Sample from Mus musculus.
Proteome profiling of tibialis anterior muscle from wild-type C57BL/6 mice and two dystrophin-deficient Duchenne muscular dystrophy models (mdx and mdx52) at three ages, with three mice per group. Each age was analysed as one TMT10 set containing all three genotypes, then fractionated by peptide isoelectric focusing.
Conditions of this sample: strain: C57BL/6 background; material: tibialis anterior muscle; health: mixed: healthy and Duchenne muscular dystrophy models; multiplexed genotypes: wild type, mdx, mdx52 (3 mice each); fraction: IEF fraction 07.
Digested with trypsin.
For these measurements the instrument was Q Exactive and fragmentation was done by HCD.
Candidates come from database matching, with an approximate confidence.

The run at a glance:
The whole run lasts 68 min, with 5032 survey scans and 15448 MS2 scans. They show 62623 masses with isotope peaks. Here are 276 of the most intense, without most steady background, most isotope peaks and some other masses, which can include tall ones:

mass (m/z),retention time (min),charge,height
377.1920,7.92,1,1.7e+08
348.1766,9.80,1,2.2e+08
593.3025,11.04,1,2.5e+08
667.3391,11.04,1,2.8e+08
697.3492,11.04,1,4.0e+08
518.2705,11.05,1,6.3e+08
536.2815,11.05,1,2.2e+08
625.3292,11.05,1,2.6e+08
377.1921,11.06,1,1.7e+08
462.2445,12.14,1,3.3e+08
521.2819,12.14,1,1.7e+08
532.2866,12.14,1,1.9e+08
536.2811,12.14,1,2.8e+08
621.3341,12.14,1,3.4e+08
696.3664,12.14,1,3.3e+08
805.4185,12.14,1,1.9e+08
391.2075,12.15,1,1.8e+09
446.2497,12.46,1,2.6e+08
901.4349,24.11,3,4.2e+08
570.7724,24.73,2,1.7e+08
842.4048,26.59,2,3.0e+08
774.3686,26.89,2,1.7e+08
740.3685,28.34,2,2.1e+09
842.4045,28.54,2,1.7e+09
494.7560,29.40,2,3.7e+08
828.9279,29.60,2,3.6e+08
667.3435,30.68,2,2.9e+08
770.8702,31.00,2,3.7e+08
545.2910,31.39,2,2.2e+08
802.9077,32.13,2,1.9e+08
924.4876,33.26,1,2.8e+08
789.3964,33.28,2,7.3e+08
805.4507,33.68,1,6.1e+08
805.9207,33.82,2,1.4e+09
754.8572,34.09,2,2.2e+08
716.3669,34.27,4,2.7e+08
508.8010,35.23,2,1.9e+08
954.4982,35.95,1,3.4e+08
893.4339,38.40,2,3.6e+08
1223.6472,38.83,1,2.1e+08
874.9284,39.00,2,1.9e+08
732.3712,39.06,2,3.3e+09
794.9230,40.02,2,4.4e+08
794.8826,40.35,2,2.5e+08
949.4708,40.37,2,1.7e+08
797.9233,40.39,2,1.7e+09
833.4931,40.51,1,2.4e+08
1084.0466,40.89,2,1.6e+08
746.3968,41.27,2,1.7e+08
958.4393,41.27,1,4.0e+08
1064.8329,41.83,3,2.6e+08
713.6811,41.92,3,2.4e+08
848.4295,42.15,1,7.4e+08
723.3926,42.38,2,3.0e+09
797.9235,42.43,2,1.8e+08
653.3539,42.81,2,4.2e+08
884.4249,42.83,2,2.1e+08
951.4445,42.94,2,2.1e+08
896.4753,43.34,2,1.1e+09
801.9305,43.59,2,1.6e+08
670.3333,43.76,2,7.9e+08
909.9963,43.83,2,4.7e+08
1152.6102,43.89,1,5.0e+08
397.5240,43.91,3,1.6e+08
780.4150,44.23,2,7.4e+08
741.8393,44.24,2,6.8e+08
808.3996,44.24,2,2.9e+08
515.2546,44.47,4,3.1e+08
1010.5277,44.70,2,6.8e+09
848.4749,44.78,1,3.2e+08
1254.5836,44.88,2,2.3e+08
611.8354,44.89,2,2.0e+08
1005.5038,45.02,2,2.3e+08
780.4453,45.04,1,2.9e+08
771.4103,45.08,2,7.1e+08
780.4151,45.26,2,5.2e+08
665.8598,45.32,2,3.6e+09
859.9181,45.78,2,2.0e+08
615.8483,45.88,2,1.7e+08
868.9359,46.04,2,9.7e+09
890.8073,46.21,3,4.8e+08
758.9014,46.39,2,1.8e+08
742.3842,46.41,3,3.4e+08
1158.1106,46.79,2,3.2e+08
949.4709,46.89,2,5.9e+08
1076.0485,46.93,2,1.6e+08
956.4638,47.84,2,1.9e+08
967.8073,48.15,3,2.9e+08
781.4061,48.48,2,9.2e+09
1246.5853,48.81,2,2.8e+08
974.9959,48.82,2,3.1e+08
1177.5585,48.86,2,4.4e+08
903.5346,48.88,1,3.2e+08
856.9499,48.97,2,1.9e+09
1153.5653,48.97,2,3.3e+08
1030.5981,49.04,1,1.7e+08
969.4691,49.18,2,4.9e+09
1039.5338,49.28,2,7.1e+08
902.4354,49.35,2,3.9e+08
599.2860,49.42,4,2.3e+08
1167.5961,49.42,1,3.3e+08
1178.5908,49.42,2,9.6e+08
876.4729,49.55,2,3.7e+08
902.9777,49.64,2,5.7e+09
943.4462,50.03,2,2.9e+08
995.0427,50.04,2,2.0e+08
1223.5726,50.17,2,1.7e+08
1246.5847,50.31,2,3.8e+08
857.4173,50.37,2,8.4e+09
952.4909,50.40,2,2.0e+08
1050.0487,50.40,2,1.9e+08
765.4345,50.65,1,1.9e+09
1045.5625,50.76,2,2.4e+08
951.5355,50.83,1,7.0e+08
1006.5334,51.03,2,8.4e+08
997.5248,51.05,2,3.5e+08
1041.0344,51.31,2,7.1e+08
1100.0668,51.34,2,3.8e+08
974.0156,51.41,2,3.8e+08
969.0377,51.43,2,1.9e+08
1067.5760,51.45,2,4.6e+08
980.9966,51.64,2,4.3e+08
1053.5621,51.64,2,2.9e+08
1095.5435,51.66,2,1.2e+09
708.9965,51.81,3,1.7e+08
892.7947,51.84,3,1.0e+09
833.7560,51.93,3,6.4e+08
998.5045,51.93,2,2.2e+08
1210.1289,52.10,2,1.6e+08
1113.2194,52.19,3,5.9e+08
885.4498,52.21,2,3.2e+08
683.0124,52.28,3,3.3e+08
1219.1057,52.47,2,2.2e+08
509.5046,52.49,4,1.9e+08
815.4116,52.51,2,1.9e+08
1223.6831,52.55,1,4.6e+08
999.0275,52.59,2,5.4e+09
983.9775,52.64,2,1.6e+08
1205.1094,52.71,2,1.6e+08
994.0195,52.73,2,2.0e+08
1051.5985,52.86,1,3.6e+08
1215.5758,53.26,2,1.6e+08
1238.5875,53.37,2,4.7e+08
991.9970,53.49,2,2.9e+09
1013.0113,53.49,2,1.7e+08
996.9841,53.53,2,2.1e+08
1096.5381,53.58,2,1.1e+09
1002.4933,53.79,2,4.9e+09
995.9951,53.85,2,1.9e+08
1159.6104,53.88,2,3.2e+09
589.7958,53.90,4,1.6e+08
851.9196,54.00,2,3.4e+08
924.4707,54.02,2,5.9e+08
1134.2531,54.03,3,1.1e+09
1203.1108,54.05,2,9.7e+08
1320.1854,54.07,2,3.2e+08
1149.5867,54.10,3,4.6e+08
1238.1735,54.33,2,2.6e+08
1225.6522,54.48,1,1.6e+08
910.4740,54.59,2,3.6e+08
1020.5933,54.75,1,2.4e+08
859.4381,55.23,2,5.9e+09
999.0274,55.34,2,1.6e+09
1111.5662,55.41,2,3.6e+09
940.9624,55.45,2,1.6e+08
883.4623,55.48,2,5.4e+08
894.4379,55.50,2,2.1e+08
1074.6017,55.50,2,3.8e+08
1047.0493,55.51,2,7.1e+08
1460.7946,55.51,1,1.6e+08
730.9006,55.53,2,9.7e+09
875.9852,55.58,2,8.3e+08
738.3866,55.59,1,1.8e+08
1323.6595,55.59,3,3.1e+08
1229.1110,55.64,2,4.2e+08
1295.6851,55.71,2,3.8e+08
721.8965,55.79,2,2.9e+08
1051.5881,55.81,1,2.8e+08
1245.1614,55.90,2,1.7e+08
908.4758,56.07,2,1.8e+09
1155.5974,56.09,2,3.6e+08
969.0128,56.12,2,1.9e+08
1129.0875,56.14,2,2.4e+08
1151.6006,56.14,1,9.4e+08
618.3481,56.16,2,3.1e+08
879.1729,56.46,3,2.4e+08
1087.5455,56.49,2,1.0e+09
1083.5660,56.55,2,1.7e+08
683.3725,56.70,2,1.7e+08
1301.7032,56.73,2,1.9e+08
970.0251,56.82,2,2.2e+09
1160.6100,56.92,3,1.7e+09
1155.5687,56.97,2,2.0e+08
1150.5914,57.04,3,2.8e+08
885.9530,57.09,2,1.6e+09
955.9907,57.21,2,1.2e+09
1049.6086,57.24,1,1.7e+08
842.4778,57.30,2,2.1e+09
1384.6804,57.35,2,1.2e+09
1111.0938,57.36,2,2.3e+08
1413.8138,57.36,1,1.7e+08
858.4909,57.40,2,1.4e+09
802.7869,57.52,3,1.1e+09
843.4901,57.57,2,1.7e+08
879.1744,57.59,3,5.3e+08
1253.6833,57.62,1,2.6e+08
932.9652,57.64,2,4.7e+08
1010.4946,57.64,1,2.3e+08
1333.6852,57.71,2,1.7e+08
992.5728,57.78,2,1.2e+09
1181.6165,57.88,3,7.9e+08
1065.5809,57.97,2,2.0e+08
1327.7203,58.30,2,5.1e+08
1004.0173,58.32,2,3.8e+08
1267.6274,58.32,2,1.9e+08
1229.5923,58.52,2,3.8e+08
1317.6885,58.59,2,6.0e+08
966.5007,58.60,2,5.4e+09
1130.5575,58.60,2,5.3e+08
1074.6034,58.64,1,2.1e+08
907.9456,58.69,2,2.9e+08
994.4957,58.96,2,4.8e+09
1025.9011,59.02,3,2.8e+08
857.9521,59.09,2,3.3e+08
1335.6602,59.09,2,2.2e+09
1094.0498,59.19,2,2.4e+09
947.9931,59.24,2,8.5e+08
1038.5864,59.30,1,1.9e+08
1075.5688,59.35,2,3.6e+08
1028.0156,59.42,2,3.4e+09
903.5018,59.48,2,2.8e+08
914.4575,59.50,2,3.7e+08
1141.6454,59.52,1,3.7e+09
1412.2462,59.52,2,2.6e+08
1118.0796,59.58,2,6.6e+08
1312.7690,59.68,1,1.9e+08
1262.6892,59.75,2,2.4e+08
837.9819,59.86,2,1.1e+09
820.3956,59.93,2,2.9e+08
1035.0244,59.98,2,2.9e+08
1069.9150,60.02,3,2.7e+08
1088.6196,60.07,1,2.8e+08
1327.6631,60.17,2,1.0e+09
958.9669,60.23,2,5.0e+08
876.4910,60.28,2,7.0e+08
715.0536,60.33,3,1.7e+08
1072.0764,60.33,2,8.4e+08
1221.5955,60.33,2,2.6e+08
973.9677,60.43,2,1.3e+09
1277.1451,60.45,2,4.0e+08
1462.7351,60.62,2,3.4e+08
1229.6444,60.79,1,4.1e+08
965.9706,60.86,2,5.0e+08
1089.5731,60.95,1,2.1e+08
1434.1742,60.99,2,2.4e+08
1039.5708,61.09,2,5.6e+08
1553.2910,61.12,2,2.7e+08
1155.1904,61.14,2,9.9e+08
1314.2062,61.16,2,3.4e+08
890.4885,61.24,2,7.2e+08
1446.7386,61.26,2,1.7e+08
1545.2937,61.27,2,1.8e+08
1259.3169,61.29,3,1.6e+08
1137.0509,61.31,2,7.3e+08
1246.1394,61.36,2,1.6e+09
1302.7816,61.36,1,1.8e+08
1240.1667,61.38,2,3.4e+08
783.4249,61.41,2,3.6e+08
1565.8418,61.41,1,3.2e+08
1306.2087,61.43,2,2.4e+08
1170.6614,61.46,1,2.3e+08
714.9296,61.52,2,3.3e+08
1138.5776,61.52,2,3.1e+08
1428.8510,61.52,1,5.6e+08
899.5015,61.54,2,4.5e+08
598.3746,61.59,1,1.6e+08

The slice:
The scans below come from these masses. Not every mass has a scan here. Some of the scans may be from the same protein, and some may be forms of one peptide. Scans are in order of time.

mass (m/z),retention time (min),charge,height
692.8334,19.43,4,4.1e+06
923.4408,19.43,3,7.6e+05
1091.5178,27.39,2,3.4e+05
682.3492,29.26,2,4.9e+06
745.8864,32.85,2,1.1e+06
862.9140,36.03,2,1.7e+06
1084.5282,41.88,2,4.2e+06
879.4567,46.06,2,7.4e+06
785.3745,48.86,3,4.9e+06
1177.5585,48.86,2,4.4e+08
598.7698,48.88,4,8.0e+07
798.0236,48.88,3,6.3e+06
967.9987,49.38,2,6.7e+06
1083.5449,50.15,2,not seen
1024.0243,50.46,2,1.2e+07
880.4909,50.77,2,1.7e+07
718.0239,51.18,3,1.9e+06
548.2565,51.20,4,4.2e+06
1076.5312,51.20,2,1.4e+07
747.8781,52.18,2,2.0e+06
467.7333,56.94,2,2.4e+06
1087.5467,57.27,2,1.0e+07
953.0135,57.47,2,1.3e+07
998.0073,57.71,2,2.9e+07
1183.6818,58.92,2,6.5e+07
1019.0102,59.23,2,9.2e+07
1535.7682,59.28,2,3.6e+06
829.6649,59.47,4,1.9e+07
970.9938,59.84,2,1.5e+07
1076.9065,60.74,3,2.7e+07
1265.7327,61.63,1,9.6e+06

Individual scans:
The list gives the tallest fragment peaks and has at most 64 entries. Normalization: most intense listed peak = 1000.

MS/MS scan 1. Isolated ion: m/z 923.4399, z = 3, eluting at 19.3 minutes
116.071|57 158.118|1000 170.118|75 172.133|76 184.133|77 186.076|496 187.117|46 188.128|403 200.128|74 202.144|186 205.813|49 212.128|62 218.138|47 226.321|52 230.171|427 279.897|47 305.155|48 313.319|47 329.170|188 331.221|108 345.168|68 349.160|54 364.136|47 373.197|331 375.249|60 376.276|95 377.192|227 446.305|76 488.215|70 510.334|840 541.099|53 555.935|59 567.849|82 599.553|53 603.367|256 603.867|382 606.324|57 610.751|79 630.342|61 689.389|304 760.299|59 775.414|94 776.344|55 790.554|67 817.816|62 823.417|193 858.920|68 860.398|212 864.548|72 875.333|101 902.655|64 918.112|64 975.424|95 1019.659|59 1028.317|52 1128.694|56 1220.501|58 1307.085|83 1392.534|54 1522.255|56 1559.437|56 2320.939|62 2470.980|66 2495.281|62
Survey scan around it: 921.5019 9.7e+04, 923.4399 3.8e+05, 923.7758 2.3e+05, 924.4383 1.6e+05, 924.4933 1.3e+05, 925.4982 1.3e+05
Peak labels:
* 376.28 = y1
* 790.55 = y3
* 446.31 = y4²⁺
* 1019.66 = y6
* 510.33 = y6²⁺
* 567.85 = y7²⁺
* 603.37 = y8²⁺
* 689.39 = y10²⁺
* 775.41 = y12²⁺
* 630.34 = b3
* 860.40 = b5
* 975.42 = b6
* 488.22 = b6²⁺
* 817.82 = b13²⁺
* 875.33 = b14²⁺
* 331.22 = a1
* 230.17 = tag ion
* 603.87 = y8²⁺ isotope
Sequence: (tmt)-ERDDDDEDGDGDADGATGK(tmt)K(tmt)
Confidence: firm
Other candidates: none
Protein: Methionine aminopeptidase 2 (Metap2, O08663)

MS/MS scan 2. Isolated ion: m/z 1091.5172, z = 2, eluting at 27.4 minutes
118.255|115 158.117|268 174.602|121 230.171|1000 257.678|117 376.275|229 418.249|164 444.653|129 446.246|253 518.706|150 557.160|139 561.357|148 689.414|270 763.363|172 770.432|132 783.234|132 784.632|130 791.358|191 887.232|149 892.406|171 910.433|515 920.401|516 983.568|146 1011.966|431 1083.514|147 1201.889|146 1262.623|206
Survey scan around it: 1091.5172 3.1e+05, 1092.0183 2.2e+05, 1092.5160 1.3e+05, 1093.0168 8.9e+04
Peak labels:
* 376.28 = y1
* 561.36 = y3
* 689.41 = y4
* 1262.62 = y9
* 446.25 = b2
* 791.36 = b5
* 920.40 = b6
* 418.25 = a2
* 763.36 = a5
* 892.41 = a6
* 230.17 = tag ion
Sequence: (tmt)-SEESEEPMETDQNAK(tmt)
Confidence: good
Other candidates: none
Protein: Heat shock 70 kDa protein 4 (Hspa4, Q61316)

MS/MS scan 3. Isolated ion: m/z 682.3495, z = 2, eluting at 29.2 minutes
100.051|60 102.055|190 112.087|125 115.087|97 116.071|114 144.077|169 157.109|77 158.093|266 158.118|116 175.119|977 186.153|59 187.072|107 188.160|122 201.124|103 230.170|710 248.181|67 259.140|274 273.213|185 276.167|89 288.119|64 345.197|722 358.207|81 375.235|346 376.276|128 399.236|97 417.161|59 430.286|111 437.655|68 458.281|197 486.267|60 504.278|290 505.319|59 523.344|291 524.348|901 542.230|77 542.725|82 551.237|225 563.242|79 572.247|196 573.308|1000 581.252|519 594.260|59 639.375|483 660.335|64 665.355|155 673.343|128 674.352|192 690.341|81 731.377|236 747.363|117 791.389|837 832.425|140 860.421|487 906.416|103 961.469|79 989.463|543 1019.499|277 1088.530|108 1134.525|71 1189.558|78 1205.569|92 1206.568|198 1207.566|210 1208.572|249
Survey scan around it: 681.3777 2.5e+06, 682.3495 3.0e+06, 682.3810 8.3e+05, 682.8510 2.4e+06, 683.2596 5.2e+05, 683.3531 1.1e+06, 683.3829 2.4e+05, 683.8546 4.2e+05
Peak labels:
* 175.12 = y1
* 276.17 = y2
* 375.24 = y3
* 504.28 = y4
* 690.34 = y6
* 791.39 = y7
* 906.42 = y8
* 1019.50 = y9
* 345.20 = b1
* 458.28 = b2
* 573.31 = b3
* 674.35 = b4
* 731.38 = b5
* 860.42 = b6
* 989.46 = b7
* 1088.53 = b8
* 157.11 = y1-H2O
* 158.09 = y1-NH3
* 259.14 = y2-NH3
* 358.21 = y3-NH3
* 486.27 = y4-H2O
* 430.29 = a2
* 832.43 = a6
* 961.47 = a7
* 673.34 = parent-H2O²⁺
* 187.07 = GE internal
* 201.12 = VT internal
* 288.12 = TGE internal
* 417.16 = TGEE internal
* 102.06 = immonium E
* 112.09 = immonium R-NH3
* 230.17 = tag ion
Sequence: (tmt)-DLDTGEEVTR
Confidence: firm
Other candidates: none
Protein: Tubulin--tyrosine ligase-like protein 12 (Ttll12, Q3UDE2)

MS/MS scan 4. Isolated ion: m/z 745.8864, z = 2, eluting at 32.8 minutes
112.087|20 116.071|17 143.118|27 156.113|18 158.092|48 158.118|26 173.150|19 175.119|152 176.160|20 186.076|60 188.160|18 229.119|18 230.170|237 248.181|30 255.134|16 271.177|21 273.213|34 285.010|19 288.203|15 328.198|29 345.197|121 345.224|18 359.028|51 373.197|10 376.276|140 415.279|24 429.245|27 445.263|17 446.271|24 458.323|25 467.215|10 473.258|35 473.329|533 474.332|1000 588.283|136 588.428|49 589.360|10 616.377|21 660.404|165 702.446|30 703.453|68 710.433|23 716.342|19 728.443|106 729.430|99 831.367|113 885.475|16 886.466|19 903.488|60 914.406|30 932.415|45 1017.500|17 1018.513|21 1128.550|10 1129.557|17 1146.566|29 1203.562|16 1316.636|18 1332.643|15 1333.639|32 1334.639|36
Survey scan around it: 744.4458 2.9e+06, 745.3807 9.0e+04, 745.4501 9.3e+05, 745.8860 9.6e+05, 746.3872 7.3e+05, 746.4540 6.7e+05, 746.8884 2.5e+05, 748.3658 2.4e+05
Peak labels:
* 175.12 = y1
* 288.20 = y2
* 345.22 = y3
* 446.27 = y4
* 660.40 = y6
* 903.49 = y8
* 1018.51 = y9
* 345.20 = b1
* 473.26 = b2
* 588.28 = b3
* 716.34 = b4
* 831.37 = b5
* 932.42 = b6
* 1203.56 = b9
* 158.09 = y1-NH3
* 271.18 = y2-NH3
* 328.20 = y3-NH3
* 429.25 = y4-NH3
* 885.48 = y8-H2O
* 886.47 = y8-NH3
* 1129.56 = y10-NH3
* 914.41 = b6-H2O
* 445.26 = a2
* 112.09 = immonium R-NH3
* 230.17 = tag ion
Sequence: (tmt)-DQDQDTITGLR
Confidence: firm
Other candidates: none
Protein: Nebulin (Neb, A0A571BF58)

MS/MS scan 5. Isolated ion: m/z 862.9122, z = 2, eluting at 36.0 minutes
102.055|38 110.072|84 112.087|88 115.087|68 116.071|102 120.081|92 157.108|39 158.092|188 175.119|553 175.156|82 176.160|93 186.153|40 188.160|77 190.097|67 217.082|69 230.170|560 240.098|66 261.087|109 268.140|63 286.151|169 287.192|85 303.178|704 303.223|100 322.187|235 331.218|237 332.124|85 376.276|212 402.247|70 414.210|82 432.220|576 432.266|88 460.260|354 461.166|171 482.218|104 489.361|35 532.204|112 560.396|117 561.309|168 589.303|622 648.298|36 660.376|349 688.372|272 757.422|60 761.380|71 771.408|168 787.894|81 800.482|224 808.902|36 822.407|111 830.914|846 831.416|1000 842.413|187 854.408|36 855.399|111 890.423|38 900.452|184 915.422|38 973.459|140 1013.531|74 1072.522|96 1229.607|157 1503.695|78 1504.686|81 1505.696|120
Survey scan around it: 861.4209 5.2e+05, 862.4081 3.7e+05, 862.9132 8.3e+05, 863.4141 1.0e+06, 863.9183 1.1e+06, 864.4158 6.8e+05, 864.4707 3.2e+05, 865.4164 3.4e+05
Peak labels:
* 175.12 = y1
* 303.18 = y2
* 432.22 = y3
* 648.30 = y5
* 761.38 = y6
* 890.42 = y7
* 331.22 = b1
* 460.26 = b2
* 589.30 = b3
* 688.37 = b4
* 157.11 = y1-H2O
* 158.09 = y1-NH3
* 286.15 = y2-NH3
* 414.21 = y3-H2O
* 973.46 = y8-CH4SO
* 1072.52 = y9-CH4SO
* 771.41 = b5-CH4SO
* 900.45 = b6-CH4SO
* 1013.53 = b7-CH4SO
* 1229.61 = b9-CH4SO
* 303.22 = a1
* 432.27 = a2
* 561.31 = a3
* 660.38 = a4
* 830.91 = parent-CH4SO²⁺
* 854.41 = parent-NH3²⁺
* 102.06 = immonium E
* 112.09 = immonium R-NH3
* 230.17 = tag ion
* 831.42 = parent-CH4SO²⁺ isotope
Sequence: (tmt)-TEEVM(ox)ELTDEQR
Confidence: firm
Other candidates: none
Protein: Ubiquitin carboxyl-terminal hydrolase 47 (Usp47, Q8BY87)

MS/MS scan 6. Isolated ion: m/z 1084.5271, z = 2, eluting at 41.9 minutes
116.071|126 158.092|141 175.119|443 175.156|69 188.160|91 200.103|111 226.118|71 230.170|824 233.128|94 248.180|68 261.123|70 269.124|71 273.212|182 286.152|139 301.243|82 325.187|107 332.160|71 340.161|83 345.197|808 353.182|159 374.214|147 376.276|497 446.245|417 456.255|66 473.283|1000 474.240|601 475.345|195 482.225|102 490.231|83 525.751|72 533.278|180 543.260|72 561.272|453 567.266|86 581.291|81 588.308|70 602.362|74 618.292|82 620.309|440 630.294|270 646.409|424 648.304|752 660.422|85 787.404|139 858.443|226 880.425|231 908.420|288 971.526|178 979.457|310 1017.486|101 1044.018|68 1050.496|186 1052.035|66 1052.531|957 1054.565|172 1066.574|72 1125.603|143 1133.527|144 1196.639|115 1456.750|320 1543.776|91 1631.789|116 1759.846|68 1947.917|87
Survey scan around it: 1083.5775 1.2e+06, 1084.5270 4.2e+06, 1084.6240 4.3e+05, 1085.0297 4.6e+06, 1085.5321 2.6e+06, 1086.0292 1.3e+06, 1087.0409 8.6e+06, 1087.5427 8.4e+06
Peak labels:
* 175.12 = y1
* 374.21 = y3
* 473.28 = y4
* 588.31 = y5
* 787.40 = y7
* 858.44 = y8
* 971.53 = y9
* 345.20 = b1
* 474.24 = b2
* 561.27 = b3
* 648.30 = b4
* 908.42 = b6
* 979.46 = b7
* 1050.50 = b8
* 158.09 = y1-NH3
* 286.15 = y2-NH3
* 456.26 = y4-NH3
* 1054.57 = y10-CH4SO
* 1125.60 = y11-CH4SO
* 1196.64 = y12-CH4SO
* 1456.75 = y14-CH4SO
* 1543.78 = y15-CH4SO
* 543.26 = b3-H2O
* 630.29 = b4-H2O
* 1133.53 = b9-CH4SO
* 446.25 = a2
* 533.28 = a3
* 620.31 = a4
* 880.43 = a6
* 1052.53 = parent-CH4SO²⁺
* 200.10 = AQ internal
* 233.13 = PY-CO internal
* 261.12 = PY internal
* 332.16 = PYA internal
* 230.17 = tag ion
Sequence: (tmt)-DESSPYAAM(ox)LAAQDVAQR
Confidence: firm
Other candidates: none
Protein: Small ribosomal subunit protein uS11 (Rps14, P62264)

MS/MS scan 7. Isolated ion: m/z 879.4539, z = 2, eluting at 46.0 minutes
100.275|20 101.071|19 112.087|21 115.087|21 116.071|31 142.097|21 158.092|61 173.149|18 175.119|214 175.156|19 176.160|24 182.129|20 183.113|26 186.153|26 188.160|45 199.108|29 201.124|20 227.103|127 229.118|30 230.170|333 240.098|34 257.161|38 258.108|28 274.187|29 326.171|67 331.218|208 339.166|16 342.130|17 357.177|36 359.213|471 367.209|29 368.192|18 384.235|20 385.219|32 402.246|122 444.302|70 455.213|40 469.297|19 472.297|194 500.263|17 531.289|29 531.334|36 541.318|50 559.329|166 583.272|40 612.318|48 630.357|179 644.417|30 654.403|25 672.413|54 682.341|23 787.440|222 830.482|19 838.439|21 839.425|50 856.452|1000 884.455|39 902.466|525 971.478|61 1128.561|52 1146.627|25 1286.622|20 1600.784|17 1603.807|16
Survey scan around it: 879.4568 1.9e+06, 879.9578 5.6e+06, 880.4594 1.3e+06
Peak labels:
* 175.12 = y1
* 274.19 = y2
* 402.25 = y3
* 531.29 = y4
* 630.36 = y5
* 856.45 = y7
* 971.48 = y8
* 1286.62 = y11
* 359.21 = b1
* 472.30 = b2
* 559.33 = b3
* 672.41 = b4
* 787.44 = b5
* 902.47 = b6
* 1128.56 = b8
* 158.09 = y1-NH3
* 257.16 = y2-NH3
* 384.24 = y3-H2O
* 385.22 = y3-NH3
* 838.44 = y7-H2O
* 839.43 = y7-NH3
* 541.32 = b3-H2O
* 654.40 = b4-H2O
* 884.46 = b6-H2O
* 331.22 = a1
* 444.30 = a2
* 531.33 = a3
* 644.42 = a4
* 183.11 = LS-H2O internal
* 199.11 = PE-CO internal
* 201.12 = LS internal
* 227.10 = PE internal
* 229.12 = LD internal
* 240.10 = EQ-H2O internal
* 258.11 = EQ internal
* 326.17 = PEV internal
* 339.17 = VEQ-H2O internal
* 342.13 = DPE internal
* 357.18 = VEQ internal
* 455.21 = PEVE internal
* 583.27 = PEVEQ internal
* 682.34 = PEVEQV internal
* 101.07 = immonium Q
* 112.09 = immonium R-NH3
* 230.17 = tag ion
Sequence: (tmt)-ELSLDDPEVEQVR
Confidence: good
Other candidates: none
Protein: Alanyl-tRNA editing protein Aarsd1 (Aarsd1, Q3THG9)

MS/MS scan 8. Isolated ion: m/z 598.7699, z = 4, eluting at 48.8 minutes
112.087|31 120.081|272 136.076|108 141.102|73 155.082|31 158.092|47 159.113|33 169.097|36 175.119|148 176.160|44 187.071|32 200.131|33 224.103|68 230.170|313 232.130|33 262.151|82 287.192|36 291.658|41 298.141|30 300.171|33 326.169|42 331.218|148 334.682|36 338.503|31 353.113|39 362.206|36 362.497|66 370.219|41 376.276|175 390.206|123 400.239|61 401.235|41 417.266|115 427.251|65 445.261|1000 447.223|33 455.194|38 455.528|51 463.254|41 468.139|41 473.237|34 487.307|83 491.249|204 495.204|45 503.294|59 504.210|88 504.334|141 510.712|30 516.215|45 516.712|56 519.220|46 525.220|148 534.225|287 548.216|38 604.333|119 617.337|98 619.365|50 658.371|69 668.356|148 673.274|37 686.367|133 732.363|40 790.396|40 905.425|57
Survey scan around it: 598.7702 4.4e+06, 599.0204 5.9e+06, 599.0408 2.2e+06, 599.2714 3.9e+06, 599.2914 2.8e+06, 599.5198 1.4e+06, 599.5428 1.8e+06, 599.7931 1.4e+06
Peak labels:
* 175.12 = y1
* 262.15 = y2
* 390.21 = y3
* 503.29 = y4
* 617.34 = y5
* 732.36 = y6
* 534.23 = y9²⁺
* 673.27 = y11²⁺
* 516.22 = y18⁴⁺
* 331.22 = b1
* 445.26 = b2
* 686.37 = b5
* 158.09 = y1-NH3
* 525.22 = y9-H2O²⁺
* 427.25 = b2-H2O
* 668.36 = b5-H2O
* 417.27 = a2
* 658.37 = a5
* 141.10 = PA-CO internal
* 155.08 = PG internal
* 169.10 = PA internal
* 112.09 = immonium R-NH3
* 120.08 = immonium F
* 136.08 = immonium Y
* 230.17 = tag ion
Sequence: (tmt)-TNPGSVFDYDPAEDNIQSR with a calcium ion in place of two protons (+37.947 Da) (unlocalised)
Confidence: good
Other candidates: none
Protein: Nebulin (Neb, A0A571BF58)

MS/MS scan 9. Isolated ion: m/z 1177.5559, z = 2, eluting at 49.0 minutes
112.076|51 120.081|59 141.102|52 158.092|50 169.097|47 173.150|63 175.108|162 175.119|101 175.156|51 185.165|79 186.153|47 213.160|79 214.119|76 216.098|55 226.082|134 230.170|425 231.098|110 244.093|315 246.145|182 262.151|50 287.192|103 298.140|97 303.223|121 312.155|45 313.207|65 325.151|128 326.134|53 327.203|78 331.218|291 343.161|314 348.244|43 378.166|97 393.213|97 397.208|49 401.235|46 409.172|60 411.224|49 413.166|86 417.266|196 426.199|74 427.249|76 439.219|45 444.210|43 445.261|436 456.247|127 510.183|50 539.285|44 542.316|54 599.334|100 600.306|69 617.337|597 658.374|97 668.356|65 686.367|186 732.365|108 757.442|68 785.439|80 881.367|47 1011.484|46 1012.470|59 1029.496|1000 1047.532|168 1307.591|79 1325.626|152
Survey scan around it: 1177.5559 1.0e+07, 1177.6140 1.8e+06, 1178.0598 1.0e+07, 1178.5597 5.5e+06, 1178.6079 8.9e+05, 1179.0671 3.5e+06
Compared with scan 8, the neutral mass is about 37.95 Da lighter. The peaks in common include scan 8's b1, b2, b5, y1, y2, y5 and y6.
Peak labels:
* 175.12 = y1
* 262.15 = y2
* 617.34 = y5
* 732.37 = y6
* 1029.50 = y9
* 1307.59 = y11
* 331.22 = b1
* 445.26 = b2
* 542.32 = b3
* 599.33 = b4
* 686.37 = b5
* 785.44 = b6
* 1047.53 = b8
* 1325.63 = b10
* 158.09 = y1-NH3
* 600.31 = y5-NH3
* 1011.48 = y9-H2O
* 427.25 = b2-H2O
* 668.36 = b5-H2O
* 303.22 = a1
* 417.27 = a2
* 658.37 = a5
* 757.44 = a6
* 141.10 = PA-CO internal
* 169.10 = PA internal
* 216.10 = QS internal
* 298.14 = PAE internal
* 343.16 = DNI internal
* 413.17 = DPAE internal
* 120.08 = immonium F
* 230.17 = tag ion
Sequence: (tmt)-TNPGSVFDYDPAEDNIQSR
Confidence: firm
Other candidates: none
Protein: Nebulin (Neb, A0A571BF58)

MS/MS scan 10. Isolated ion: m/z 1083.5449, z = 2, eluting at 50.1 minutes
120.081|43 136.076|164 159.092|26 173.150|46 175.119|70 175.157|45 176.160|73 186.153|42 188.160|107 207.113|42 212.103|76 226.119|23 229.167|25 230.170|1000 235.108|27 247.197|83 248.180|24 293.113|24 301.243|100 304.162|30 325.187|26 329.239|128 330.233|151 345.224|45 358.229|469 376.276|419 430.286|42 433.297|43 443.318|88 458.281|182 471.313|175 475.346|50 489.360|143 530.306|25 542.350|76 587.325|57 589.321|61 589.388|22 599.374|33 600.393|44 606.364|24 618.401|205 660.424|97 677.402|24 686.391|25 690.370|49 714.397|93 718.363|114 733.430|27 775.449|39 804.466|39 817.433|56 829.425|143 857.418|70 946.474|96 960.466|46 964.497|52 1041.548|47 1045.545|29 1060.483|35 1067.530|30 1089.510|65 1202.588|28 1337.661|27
Peak labels:
* 376.28 = y1
* 489.36 = y2
* 618.40 = y3
* 733.43 = y4
* 804.47 = y5
* 964.50 = y6
* 1337.66 = y9
* 358.23 = b1
* 471.31 = b2
* 542.35 = b3
* 599.37 = b4
* 714.40 = b5
* 829.43 = b6
* 960.47 = b7
* 1089.51 = b8
* 1202.59 = b9
* 600.39 = y3-H2O
* 330.23 = a1
* 443.32 = a2
* 230.17 = tag ion
Sequence: (tmt)-QIAGDDMEIC(cam)ADELK(tmt)
Confidence: firm
Other candidates: none
Protein: Calpain-3 (Capn3, Q64691)

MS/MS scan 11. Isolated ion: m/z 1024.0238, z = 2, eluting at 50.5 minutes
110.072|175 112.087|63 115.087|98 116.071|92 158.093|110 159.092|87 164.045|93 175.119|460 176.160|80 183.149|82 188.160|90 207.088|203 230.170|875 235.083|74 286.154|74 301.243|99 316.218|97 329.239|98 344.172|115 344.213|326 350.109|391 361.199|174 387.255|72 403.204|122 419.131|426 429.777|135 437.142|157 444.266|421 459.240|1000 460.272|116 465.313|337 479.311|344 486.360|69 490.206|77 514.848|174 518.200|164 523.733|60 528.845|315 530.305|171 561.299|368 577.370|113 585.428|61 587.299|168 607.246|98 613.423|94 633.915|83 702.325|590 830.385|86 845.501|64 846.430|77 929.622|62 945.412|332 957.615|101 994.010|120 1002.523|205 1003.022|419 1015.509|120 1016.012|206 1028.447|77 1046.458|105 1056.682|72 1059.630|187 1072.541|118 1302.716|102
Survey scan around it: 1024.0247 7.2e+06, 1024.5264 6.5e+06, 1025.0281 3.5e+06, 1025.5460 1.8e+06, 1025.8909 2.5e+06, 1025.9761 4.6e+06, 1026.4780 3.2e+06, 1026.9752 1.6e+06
Peak labels:
* 175.12 = y1
* 361.20 = y2
* 444.27 = y7²⁺
* 344.21 = b1
* 459.24 = b2
* 587.30 = b3
* 702.33 = b4
* 830.39 = b5
* 945.41 = b6
* 1046.46 = b7
* 158.09 = y1-NH3
* 344.17 = y2-NH3
* 1028.45 = b7-H2O
* 316.22 = a1
* 112.09 = immonium R-NH3
* 159.09 = immonium W
* 230.17 = tag ion
Sequence: (tmt)-NDQDQDTITGLRVWR picked at isotope +1
Confidence: good
Other candidates: none
Protein: Nebulin (Neb, A0A571BF58)

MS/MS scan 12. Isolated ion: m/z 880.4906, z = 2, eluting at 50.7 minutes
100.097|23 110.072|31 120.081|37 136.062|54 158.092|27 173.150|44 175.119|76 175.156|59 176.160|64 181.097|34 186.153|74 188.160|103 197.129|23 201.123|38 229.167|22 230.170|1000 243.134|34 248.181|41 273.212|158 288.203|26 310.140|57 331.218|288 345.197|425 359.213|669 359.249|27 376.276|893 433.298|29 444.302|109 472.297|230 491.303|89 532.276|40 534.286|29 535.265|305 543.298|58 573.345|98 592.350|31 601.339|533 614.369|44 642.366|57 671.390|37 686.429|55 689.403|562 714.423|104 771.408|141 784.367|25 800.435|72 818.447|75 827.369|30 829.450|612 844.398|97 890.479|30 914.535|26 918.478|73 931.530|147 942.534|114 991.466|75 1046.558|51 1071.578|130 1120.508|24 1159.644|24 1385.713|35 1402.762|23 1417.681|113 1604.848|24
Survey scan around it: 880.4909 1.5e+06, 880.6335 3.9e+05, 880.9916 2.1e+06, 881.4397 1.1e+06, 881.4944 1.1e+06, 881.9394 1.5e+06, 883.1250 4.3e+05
Peak labels:
* 376.28 = y1
* 491.30 = y2
* 592.35 = y3
* 689.40 = y4
* 818.45 = y5
* 931.53 = y6
* 1046.56 = y7
* 1159.64 = y8
* 359.21 = b1
* 472.30 = b2
* 601.34 = b3
* 714.42 = b4
* 829.45 = b5
* 942.53 = b6
* 1071.58 = b7
* 359.25 = y1-NH3
* 671.39 = y4-H2O
* 800.44 = y5-H2O
* 331.22 = a1
* 444.30 = a2
* 573.35 = a3
* 686.43 = a4
* 914.54 = a6
* 243.13 = IE internal
* 230.17 = tag ion
Sequence: (tmt)-EIEIDIEPTDK(tmt)
Confidence: firm
Other candidates: none
Protein: Ubiquitin-like protein NEDD8 (Nedd8, P29595)

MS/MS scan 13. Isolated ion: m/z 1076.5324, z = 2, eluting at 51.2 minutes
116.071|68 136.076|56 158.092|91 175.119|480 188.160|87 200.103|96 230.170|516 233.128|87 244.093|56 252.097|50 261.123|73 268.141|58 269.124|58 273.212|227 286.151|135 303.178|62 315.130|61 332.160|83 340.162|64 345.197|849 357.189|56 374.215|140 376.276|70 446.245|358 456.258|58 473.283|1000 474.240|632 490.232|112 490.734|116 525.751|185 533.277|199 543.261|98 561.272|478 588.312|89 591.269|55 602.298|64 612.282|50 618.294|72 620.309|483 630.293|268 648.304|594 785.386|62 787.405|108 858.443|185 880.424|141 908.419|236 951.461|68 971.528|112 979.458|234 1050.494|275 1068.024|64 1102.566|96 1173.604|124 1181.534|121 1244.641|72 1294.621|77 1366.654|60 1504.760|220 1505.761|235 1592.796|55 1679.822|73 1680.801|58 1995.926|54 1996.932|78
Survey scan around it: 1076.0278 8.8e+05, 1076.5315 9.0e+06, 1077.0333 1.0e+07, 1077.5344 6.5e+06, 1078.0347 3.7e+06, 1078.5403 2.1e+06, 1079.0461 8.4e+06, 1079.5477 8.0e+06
Relative to scan 6, this peptide measures about 15.99 Da lighter. The peaks in common include that scan's b8, y1, y3, y4, y5, y7, y8 and y9.
Peak labels:
* 175.12 = y1
* 303.18 = y2
* 374.22 = y3
* 473.28 = y4
* 588.31 = y5
* 787.41 = y7
* 858.44 = y8
* 971.53 = y9
* 1102.57 = y10
* 1173.60 = y11
* 1244.64 = y12
* 1504.76 = y14
* 345.20 = b1
* 474.24 = b2
* 561.27 = b3
* 648.30 = b4
* 908.42 = b6
* 979.46 = b7
* 1050.49 = b8
* 1181.53 = b9
* 1294.62 = b10
* 158.09 = y1-NH3
* 286.15 = y2-NH3
* 357.19 = y3-NH3
* 456.26 = y4-NH3
* 543.26 = b3-H2O
* 630.29 = b4-H2O
* 446.25 = a2
* 533.28 = a3
* 620.31 = a4
* 880.42 = a6
* 951.46 = a7
* 1068.02 = parent-NH3²⁺
* 200.10 = AQ internal
* 233.13 = PY-CO internal
* 244.09 = QD internal
* 261.12 = PY internal
* 315.13 = AQD internal
* 332.16 = PYA internal
* 136.08 = immonium Y
* 230.17 = tag ion
* 1505.76 = y14 isotope
Sequence: (tmt)-DESSPYAAMLAAQDVAQR
Confidence: firm
Other candidates: none
Protein: Small ribosomal subunit protein uS11 (Rps14, P62264)

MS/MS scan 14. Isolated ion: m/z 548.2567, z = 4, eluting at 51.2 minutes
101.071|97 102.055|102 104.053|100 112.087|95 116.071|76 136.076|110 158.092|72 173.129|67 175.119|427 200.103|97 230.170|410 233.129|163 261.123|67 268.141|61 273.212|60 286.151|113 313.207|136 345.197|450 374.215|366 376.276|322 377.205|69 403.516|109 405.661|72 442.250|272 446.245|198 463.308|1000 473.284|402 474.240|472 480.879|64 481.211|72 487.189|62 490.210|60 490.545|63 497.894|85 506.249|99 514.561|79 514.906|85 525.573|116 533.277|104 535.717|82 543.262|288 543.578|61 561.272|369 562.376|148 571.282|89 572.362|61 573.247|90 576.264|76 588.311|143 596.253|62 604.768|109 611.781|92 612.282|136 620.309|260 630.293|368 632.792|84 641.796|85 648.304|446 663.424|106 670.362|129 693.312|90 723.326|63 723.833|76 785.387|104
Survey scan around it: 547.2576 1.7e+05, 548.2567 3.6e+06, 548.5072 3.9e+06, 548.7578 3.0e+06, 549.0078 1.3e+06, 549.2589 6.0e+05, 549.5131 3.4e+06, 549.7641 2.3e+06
Relative to scan 13, the neutral mass is about 37.95 Da heavier. Shared peaks include that scan's b1, b2, b3, b4, y1, y3 and y4.
Peak labels:
* 175.12 = y1
* 374.22 = y3
* 473.28 = y4
* 641.80 = y12²⁺
* 723.33 = y13²⁺
* 345.20 = b1
* 474.24 = b2
* 561.27 = b3
* 648.30 = b4
* 158.09 = y1-NH3
* 286.15 = y2-NH3
* 632.79 = y12-H2O²⁺
* 543.26 = b3-H2O
* 630.29 = b4-H2O
* 446.25 = a2
* 533.28 = a3
* 620.31 = a4
* 200.10 = AQ internal
* 233.13 = PY-CO internal
* 261.12 = PY internal
* 101.07 = immonium Q
* 102.06 = immonium E
* 104.05 = immonium M
* 112.09 = immonium R-NH3
* 136.08 = immonium Y
* 230.17 = tag ion
* 723.83 = y13²⁺ isotope
Sequence: (tmt)-DESSPYAAMLAAQDVAQR with a calcium ion in place of two protons (+37.947 Da); the site is not settled
Confidence: good
Other candidates: none
Protein: Small ribosomal subunit protein uS11 (Rps14, P62264)

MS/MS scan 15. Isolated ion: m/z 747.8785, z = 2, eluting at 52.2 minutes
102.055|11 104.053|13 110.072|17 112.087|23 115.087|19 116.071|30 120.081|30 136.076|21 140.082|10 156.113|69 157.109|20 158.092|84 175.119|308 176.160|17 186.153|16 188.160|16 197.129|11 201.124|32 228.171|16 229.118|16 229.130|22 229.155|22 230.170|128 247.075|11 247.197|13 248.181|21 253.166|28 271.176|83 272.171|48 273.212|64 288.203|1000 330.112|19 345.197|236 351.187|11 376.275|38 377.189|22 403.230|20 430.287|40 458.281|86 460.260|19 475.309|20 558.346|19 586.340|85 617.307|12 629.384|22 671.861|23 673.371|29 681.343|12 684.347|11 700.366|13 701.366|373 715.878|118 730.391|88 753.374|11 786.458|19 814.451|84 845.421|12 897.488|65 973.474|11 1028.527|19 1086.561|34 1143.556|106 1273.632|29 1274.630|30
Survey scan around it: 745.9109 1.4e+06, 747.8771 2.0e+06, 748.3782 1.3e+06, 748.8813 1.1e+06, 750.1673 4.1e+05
Peak labels:
* 175.12 = y1
* 288.20 = y2
* 403.23 = y3
* 345.20 = b1
* 458.28 = b2
* 586.34 = b3
* 701.37 = b4
* 814.45 = b5
* 157.11 = y1-H2O
* 158.09 = y1-NH3
* 271.18 = y2-NH3
* 617.31 = y5-CH4SO
* 730.39 = y6-CH4SO
* 845.42 = y7-CH4SO
* 973.47 = y8-CH4SO
* 1086.56 = y9-CH4SO
* 897.49 = b6-CH4SO
* 1028.53 = b7-CH4SO
* 1143.56 = b8-CH4SO
* 430.29 = a2
* 558.35 = a3
* 673.37 = a4
* 786.46 = a5
* 715.88 = parent-CH4SO²⁺
* 201.12 = DL-CO internal
* 229.12 = DL internal
* 247.08 = MD internal
* 104.05 = immonium M
* 112.09 = immonium R-NH3
* 230.17 = tag ion
Sequence: (tmt)-DLQDLM(ox)MDLR
Confidence: tentative
Other candidates: (tmt)-DLQDLMM(ox)DLR (tentative)
Protein: Mitochondrial potassium channel (Ccdc51, Q3URS9)

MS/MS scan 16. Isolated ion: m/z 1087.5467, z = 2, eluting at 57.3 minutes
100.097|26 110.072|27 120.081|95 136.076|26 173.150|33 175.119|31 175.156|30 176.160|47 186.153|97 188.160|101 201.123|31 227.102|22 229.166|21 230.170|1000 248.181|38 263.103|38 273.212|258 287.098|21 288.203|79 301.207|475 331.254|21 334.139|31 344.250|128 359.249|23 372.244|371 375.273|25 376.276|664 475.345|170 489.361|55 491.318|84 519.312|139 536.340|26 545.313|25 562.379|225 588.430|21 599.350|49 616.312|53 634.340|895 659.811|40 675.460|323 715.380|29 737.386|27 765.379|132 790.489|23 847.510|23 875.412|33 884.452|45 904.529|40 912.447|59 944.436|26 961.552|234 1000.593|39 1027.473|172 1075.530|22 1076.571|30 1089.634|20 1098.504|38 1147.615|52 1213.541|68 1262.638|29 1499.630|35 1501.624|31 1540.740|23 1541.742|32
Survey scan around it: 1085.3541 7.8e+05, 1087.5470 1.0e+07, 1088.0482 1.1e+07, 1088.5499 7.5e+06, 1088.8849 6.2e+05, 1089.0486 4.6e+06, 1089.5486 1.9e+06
Peak labels:
* 376.28 = y1
* 475.35 = y2
* 562.38 = y3
* 675.46 = y4
* 790.49 = y5
* 847.51 = y6
* 904.53 = y7
* 961.55 = y8
* 1076.57 = y9
* 1147.62 = y10
* 1262.64 = y11
* 1540.74 = y13
* 301.21 = b1
* 372.24 = b2
* 519.31 = b3
* 634.34 = b4
* 765.38 = b5
* 912.45 = b6
* 1027.47 = b7
* 1098.50 = b8
* 1213.54 = b9
* 1499.63 = b13
* 359.25 = y1-NH3
* 273.21 = a1
* 344.25 = a2
* 491.32 = a3
* 737.39 = a5
* 884.45 = a6
* 201.12 = IS internal
* 263.10 = FD internal
* 287.10 = DGGG internal
* 334.14 = AFD internal
* 120.08 = immonium F
* 230.17 = tag ion
* 1541.74 = y13 isotope
Sequence: (tmt)-AAFDMFDADGGGDISVK(tmt)
Confidence: firm
Other candidates: none
Protein: Troponin C, skeletal muscle (Tnnc2, P20801)

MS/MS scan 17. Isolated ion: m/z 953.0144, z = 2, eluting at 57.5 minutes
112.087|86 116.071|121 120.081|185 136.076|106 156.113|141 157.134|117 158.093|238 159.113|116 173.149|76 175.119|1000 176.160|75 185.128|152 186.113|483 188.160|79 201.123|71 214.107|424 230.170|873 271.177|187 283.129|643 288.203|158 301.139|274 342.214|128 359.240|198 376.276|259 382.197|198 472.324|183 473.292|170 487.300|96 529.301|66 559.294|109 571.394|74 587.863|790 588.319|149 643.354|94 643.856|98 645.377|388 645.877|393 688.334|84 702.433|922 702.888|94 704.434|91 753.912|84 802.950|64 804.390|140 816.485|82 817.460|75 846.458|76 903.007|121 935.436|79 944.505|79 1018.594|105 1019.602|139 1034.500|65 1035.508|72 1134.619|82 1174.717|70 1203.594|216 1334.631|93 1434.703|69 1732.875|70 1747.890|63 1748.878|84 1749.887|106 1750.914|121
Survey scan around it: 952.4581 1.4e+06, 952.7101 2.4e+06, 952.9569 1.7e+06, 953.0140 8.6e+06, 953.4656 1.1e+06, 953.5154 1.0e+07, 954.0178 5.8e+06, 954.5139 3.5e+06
Peak labels:
* 175.12 = y1
* 288.20 = y2
* 359.24 = y3
* 472.32 = y4
* 571.39 = y5
* 702.43 = y6
* 817.46 = y7
* 1203.59 = b8
* 1334.63 = b9
* 158.09 = y1-NH3
* 271.18 = y2-NH3
* 342.21 = y3-NH3
* 944.51 = parent-NH3²⁺
* 112.09 = immonium R-NH3
* 230.17 = tag ion
Sequence: (tmt)-LSVTDDK(succ)DMVLALR
Confidence: good
Other candidates: none
Protein: Nebulin (Neb, A0A571BF58)

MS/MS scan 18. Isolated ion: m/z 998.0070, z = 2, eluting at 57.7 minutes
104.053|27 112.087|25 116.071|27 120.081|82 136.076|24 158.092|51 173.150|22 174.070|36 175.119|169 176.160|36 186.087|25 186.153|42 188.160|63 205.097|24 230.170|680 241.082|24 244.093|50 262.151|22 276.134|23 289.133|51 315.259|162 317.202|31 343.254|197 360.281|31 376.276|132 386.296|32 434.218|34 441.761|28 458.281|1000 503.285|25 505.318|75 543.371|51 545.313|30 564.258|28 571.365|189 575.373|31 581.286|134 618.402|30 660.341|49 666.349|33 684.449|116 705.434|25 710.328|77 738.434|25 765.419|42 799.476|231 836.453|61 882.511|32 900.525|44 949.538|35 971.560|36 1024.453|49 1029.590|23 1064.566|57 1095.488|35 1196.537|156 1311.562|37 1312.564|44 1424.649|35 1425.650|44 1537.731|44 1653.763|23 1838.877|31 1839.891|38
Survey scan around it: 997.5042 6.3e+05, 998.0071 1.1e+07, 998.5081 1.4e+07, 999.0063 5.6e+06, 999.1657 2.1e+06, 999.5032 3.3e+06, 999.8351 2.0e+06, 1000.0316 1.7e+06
Peak labels:
* 175.12 = y1
* 434.22 = y4
* 581.29 = y5
* 710.33 = y6
* 1024.45 = y9
* 1095.49 = y10
* 1196.54 = y11
* 1311.56 = y12
* 1424.65 = y13
* 1537.73 = y14
* 343.25 = b1
* 458.28 = b2
* 571.37 = b3
* 684.45 = b4
* 799.48 = b5
* 900.53 = b6
* 971.56 = b7
* 158.09 = y1-NH3
* 289.13 = y2-NH3
* 564.26 = y5-NH3
* 882.51 = b6-H2O
* 315.26 = a1
* 543.37 = a3
* 186.09 = GQ internal
* 205.10 = FG internal
* 276.13 = FGA internal
* 104.05 = immonium M
* 112.09 = immonium R-NH3
* 120.08 = immonium F
* 230.17 = tag ion
* 1312.56 = y12 isotope
* 1425.65 = y13 isotope
Sequence: (tmt)-LDILDTAGQEEFGAMR
Confidence: firm
Other candidates: none
Protein: Ras-related protein R-Ras (Rras, P10833) (or a close relative)

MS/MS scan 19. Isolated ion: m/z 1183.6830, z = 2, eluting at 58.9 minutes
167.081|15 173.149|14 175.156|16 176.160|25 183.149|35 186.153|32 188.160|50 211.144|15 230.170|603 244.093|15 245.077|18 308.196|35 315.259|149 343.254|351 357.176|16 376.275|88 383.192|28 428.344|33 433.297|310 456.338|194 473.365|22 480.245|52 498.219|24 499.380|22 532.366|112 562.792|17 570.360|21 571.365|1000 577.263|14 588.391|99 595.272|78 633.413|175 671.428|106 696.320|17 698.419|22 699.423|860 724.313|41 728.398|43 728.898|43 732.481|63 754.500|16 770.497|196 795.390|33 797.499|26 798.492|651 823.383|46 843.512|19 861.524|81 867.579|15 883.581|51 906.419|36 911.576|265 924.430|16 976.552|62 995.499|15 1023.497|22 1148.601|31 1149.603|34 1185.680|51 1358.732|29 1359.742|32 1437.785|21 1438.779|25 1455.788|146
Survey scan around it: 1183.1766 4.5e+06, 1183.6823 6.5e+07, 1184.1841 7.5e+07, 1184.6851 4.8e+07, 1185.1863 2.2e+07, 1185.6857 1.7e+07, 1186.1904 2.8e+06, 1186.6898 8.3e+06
Peak labels:
* 376.28 = y1
* 433.30 = y2
* 532.37 = y3
* 633.41 = y4
* 732.48 = y5
* 861.52 = y6
* 976.55 = y7
* 1148.60 = y9
* 1358.73 = y11
* 1455.79 = y12
* 728.40 = y12²⁺
* 343.25 = b1
* 456.34 = b2
* 571.37 = b3
* 699.42 = b4
* 798.49 = b5
* 911.58 = b6
* 843.51 = y6-H2O
* 1437.79 = y12-H2O
* 315.26 = a1
* 428.34 = a2
* 671.43 = a4
* 770.50 = a5
* 883.58 = a6
* 183.15 = IP-CO internal
* 211.14 = IP internal
* 244.09 = DQ internal
* 245.08 = DE internal
* 308.20 = IPP internal
* 357.18 = LDQ internal
* 383.19 = PIGD internal
* 480.25 = PPIGD internal
* 498.22 = PIGDD internal
* 595.27 = PPIGDD internal
* 230.17 = tag ion
* 728.90 = y12²⁺ isotope
* 1149.60 = y9 isotope
* 1359.74 = y11 isotope
* 1438.78 = y12-H2O isotope
Sequence: (tmt)-LLDQVIPPIGDDEVTVGK(tmt)
Confidence: firm
Other candidates: none
Protein: Voltage-dependent L-type calcium channel subunit alpha-1S (Cacna1s, Q02789)

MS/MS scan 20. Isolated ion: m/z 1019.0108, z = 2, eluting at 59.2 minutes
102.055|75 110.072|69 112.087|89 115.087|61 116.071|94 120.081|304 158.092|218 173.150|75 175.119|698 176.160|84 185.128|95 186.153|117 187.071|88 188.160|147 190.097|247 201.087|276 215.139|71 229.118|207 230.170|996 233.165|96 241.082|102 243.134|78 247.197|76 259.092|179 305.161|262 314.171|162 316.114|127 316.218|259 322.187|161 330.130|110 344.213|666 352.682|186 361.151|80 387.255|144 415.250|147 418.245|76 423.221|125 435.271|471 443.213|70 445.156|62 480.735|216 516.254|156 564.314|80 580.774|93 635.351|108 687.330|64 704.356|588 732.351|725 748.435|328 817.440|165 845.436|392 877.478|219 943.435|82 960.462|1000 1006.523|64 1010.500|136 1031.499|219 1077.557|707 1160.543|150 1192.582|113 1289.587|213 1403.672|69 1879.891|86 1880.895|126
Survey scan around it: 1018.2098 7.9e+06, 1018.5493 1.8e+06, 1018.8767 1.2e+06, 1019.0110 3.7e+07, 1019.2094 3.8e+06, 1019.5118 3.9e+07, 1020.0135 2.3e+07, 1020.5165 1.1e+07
Peak labels:
* 175.12 = y1
* 322.19 = y2
* 435.27 = y3
* 564.31 = y4
* 635.35 = y5
* 748.44 = y6
* 877.48 = y7
* 1006.52 = y8
* 1077.56 = y9
* 1192.58 = y10
* 344.21 = b1
* 415.25 = b2
* 732.35 = b5
* 845.44 = b6
* 960.46 = b7
* 1031.50 = b8
* 1160.54 = b9
* 1289.59 = b10
* 158.09 = y1-NH3
* 305.16 = y2-NH3
* 418.25 = y3-NH3
* 943.44 = b7-NH3
* 316.22 = a1
* 387.26 = a2
* 704.36 = a5
* 817.44 = a6
* 1010.50 = parent-NH3²⁺
* 185.13 = LA internal
* 187.07 = DA internal
* 201.09 = AE internal
* 215.14 = EL-CO internal
* 229.12 = ID internal
* 241.08 = EE-H2O internal
* 243.13 = EL internal
* 259.09 = EE internal
* 314.17 = ELA internal
* 316.11 = DAE internal
* 330.13 = AEE internal
* 443.21 = AEEL internal
* 445.16 = DAEE internal
* 102.06 = immonium E
* 112.09 = immonium R-NH3
* 120.08 = immonium F
* 230.17 = tag ion
Sequence: (tmt)-NAD(-h2o)GYIDAEELAEIFR
Confidence: good
Other candidates: none
Protein: Troponin C, skeletal muscle (Tnnc2, P20801)

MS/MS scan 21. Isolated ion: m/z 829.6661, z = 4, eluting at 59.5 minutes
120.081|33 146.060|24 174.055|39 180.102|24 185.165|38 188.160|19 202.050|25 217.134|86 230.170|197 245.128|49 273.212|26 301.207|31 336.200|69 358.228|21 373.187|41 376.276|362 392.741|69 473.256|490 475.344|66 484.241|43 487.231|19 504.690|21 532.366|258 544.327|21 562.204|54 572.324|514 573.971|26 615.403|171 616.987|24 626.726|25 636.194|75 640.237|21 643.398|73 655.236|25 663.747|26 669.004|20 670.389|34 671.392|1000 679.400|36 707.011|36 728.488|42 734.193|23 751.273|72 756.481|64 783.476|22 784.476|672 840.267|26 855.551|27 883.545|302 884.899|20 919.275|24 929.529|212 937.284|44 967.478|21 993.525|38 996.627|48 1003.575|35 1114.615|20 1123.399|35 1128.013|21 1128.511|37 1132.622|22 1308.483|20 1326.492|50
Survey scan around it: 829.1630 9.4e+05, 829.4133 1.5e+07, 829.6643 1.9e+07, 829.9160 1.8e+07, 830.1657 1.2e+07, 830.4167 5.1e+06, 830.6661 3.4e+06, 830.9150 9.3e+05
Peak labels:
* 301.21 = b1
* 358.23 = b2
* 473.26 = b3
* 572.32 = b4
* 671.39 = b5
* 784.48 = b6
* 883.55 = b7
* 996.63 = b8
* 273.21 = a1
* 544.33 = a4
* 643.40 = a5
* 756.48 = a6
* 855.55 = a7
* 217.13 = PF-CO internal
* 245.13 = PF internal
* 373.19 = PFQ internal
* 487.23 = PFQN internal
* 120.08 = immonium F
* 230.17 = tag ion
Sequence: (tmt)-AGDVVLVIPFQNPEEQDEGWLMGVK(succ)ES
Confidence: tentative
Other candidates: none
Protein: Myc box-dependent-interacting protein 1 (Bin1, O08539), if the peptide is right

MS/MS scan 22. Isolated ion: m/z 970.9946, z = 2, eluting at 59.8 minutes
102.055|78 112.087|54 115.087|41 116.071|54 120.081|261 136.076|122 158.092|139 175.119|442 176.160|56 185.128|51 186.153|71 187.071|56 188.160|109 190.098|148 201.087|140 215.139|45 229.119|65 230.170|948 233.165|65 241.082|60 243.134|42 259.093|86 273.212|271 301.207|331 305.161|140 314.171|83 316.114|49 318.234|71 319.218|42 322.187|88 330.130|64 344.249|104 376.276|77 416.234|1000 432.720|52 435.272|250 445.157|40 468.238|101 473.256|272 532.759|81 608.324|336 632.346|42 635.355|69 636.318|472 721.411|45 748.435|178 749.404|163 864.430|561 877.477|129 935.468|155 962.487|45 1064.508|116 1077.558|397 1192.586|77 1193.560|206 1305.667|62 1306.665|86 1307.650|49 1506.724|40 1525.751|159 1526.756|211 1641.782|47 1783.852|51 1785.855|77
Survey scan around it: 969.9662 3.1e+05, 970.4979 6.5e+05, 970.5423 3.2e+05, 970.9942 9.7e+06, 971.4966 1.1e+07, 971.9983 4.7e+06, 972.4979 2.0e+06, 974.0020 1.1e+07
Compared with scan 20, this peptide measures about 96.03 Da lighter. Shared peaks include scan 20's y1, y2, y3, y5, y6, y7, y9 and y10. Moved by the same mass: that scan's b5 to 636.32 (b4 here), b6 to 749.40 (b5 here), b7 to 864.43 (b6 here), b8 to 935.47 (b7 here), b9 to 1064.51 (b8 here).
Peak labels:
* 175.12 = y1
* 322.19 = y2
* 435.27 = y3
* 635.36 = y5
* 748.44 = y6
* 877.48 = y7
* 1077.56 = y9
* 1192.59 = y10
* 1305.67 = y11
* 1525.75 = y13
* 301.21 = b1
* 416.23 = b2
* 473.26 = b3
* 636.32 = b4
* 749.40 = b5
* 864.43 = b6
* 935.47 = b7
* 1064.51 = b8
* 1193.56 = b9
* 1506.72 = b12
* 158.09 = y1-NH3
* 305.16 = y2-NH3
* 273.21 = a1
* 608.32 = a4
* 721.41 = a5
* 962.49 = parent-NH3²⁺
* 185.13 = LA internal
* 187.07 = DA internal
* 201.09 = AE internal
* 215.14 = EL-CO internal
* 229.12 = ID internal
* 241.08 = EE-H2O internal
* 243.13 = EL internal
* 259.09 = EE internal
* 314.17 = ELA internal
* 316.11 = DAE internal
* 330.13 = AEE internal
* 445.16 = DAEE internal
* 102.06 = immonium E
* 112.09 = immonium R-NH3
* 120.08 = immonium F
* 136.08 = immonium Y
* 230.17 = tag ion
* 1306.67 = y11 isotope
* 1526.76 = y13 isotope
Sequence: (tmt)-ADGYIDAEELAEIFR
Confidence: firm
Other candidates: none
Protein: Troponin C, skeletal muscle (Tnnc2, P20801)

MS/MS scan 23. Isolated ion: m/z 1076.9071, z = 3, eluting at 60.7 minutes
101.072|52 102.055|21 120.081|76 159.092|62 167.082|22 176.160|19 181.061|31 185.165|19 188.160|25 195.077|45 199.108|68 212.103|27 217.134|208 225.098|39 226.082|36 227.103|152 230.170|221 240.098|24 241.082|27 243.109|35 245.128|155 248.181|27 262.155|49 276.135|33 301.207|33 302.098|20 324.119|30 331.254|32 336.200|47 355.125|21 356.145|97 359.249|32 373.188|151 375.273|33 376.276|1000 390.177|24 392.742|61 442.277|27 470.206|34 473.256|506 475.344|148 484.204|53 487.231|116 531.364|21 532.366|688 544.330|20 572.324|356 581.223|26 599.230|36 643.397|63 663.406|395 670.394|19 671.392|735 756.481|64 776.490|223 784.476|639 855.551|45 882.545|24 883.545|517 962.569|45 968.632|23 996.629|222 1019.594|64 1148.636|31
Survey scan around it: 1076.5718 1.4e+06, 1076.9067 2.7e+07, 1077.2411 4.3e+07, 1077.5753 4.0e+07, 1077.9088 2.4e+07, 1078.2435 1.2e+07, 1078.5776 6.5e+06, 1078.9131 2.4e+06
Peak labels:
* 376.28 = y1
* 475.34 = y2
* 532.37 = y3
* 663.41 = y4
* 776.49 = y5
* 962.57 = y6
* 1019.59 = y7
* 1148.64 = y8
* 301.21 = b1
* 473.26 = b3
* 572.32 = b4
* 671.39 = b5
* 784.48 = b6
* 883.55 = b7
* 996.63 = b8
* 359.25 = y1-NH3
* 544.33 = a4
* 643.40 = a5
* 756.48 = a6
* 855.55 = a7
* 968.63 = a8
* 199.11 = PE-CO internal
* 212.10 = NP internal
* 217.13 = PF-CO internal
* 227.10 = PE internal
* 243.11 = QN internal
* 245.13 = PF internal
* 276.14 = FQ internal
* 302.10 = DEG internal
* 356.15 = PEE internal
* 373.19 = PFQ internal
* 390.18 = FQN internal
* 484.20 = PEEQ internal
* 487.23 = PFQN internal
* 599.23 = PEEQD internal
* 101.07 = immonium Q
* 102.06 = immonium E
* 120.08 = immonium F
* 159.09 = immonium W
* 230.17 = tag ion
Sequence: (tmt)-AGDVVLVIPFQNPEEQDEGWLMGVK(tmt)
Confidence: firm
Other candidates: none
Protein: Myc box-dependent-interacting protein 1 (Bin1, O08539)

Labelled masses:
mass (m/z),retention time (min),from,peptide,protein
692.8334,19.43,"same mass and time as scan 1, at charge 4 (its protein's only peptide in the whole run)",(tmt)-ERDDDDEDGDGDADGATGK(tmt)K(tmt),Metap2 (rests on one peptide)
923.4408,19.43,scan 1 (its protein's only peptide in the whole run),(tmt)-ERDDDDEDGDGDADGATGK(tmt)K(tmt),Metap2 (rests on one peptide)
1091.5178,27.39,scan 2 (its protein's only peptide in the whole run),(tmt)-SEESEEPMETDQNAK(tmt),Hspa4 (rests on one peptide)
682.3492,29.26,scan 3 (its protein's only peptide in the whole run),(tmt)-DLDTGEEVTR,Ttll12 (rests on one peptide)
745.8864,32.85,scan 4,(tmt)-DQDQDTITGLR,Neb
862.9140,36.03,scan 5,(tmt)-TEEVM(ox)ELTDEQR,Usp47
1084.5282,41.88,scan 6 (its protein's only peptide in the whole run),(tmt)-DESSPYAAM(ox)LAAQDVAQR,Rps14 (rests on one peptide)
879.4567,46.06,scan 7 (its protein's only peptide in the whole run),(tmt)-ELSLDDPEVEQVR,Aarsd1 (rests on one peptide)
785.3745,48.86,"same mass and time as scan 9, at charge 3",(tmt)-TNPGSVFDYDPAEDNIQSR,Neb
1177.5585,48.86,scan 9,(tmt)-TNPGSVFDYDPAEDNIQSR,Neb
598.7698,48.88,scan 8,"(tmt)-TNPGSVFDYDPAEDNIQSR plus a calcium ion in place of two protons (+37.947 Da), site not determined",Neb
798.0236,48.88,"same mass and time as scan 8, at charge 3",(tmt)-TNPGSVFDYDPAEDNIQSR + a calcium ion in place of two protons (+37.947 Da) (site open),Neb
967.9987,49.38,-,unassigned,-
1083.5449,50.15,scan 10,(tmt)-QIAGDDMEIC(cam)ADELK(tmt),Capn3
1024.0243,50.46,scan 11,(tmt)-NDQDQDTITGLRVWR picked at isotope +1,Neb
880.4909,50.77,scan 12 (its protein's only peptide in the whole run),(tmt)-EIEIDIEPTDK(tmt),Nedd8 (rests on one peptide)
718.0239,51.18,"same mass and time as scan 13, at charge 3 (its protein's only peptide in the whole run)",(tmt)-DESSPYAAMLAAQDVAQR,Rps14 (rests on one peptide)
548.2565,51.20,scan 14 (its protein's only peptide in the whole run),"(tmt)-DESSPYAAMLAAQDVAQR plus a calcium ion in place of two protons (+37.947 Da), site not determined",Rps14 (rests on one peptide)
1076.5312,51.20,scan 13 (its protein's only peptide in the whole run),(tmt)-DESSPYAAMLAAQDVAQR,Rps14 (rests on one peptide)
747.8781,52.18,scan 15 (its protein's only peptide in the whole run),(tmt)-DLQDLM(ox)MDLR (site uncertain),Ccdc51 (rests on one peptide)
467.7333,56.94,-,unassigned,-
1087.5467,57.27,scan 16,(tmt)-AAFDMFDADGGGDISVK(tmt),Tnnc2
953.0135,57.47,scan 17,(tmt)-LSVTDDK(succ)DMVLALR,Neb
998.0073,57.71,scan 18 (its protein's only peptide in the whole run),(tmt)-LDILDTAGQEEFGAMR,Rras (or a close relative) (rests on one peptide)
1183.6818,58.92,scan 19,(tmt)-LLDQVIPPIGDDEVTVGK(tmt),Cacna1s
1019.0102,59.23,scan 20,(tmt)-NAD(-h2o)GYIDAEELAEIFR,Tnnc2
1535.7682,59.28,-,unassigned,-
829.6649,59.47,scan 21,(tmt)-AGDVVLVIPFQNPEEQDEGWLMGVK(succ)ES (only a guess),"Bin1, if the peptide is right"
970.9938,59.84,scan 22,(tmt)-ADGYIDAEELAEIFR,Tnnc2
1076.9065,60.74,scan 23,(tmt)-AGDVVLVIPFQNPEEQDEGWLMGVK(tmt),Bin1
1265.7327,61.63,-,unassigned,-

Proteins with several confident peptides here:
- Scans 4, 8, 9, 11 and 17: 4 peptides of Nebulin (Neb, A0A571BF58). These scans cover residues 6353-6366 and 7340-7373 of its 7523 residues.
- Scans 16, 20 and 22: 3 peptides of Troponin C, skeletal muscle (Tnnc2, P20801). These scans cover residues 22-38 and 106-121 of its 160 residues.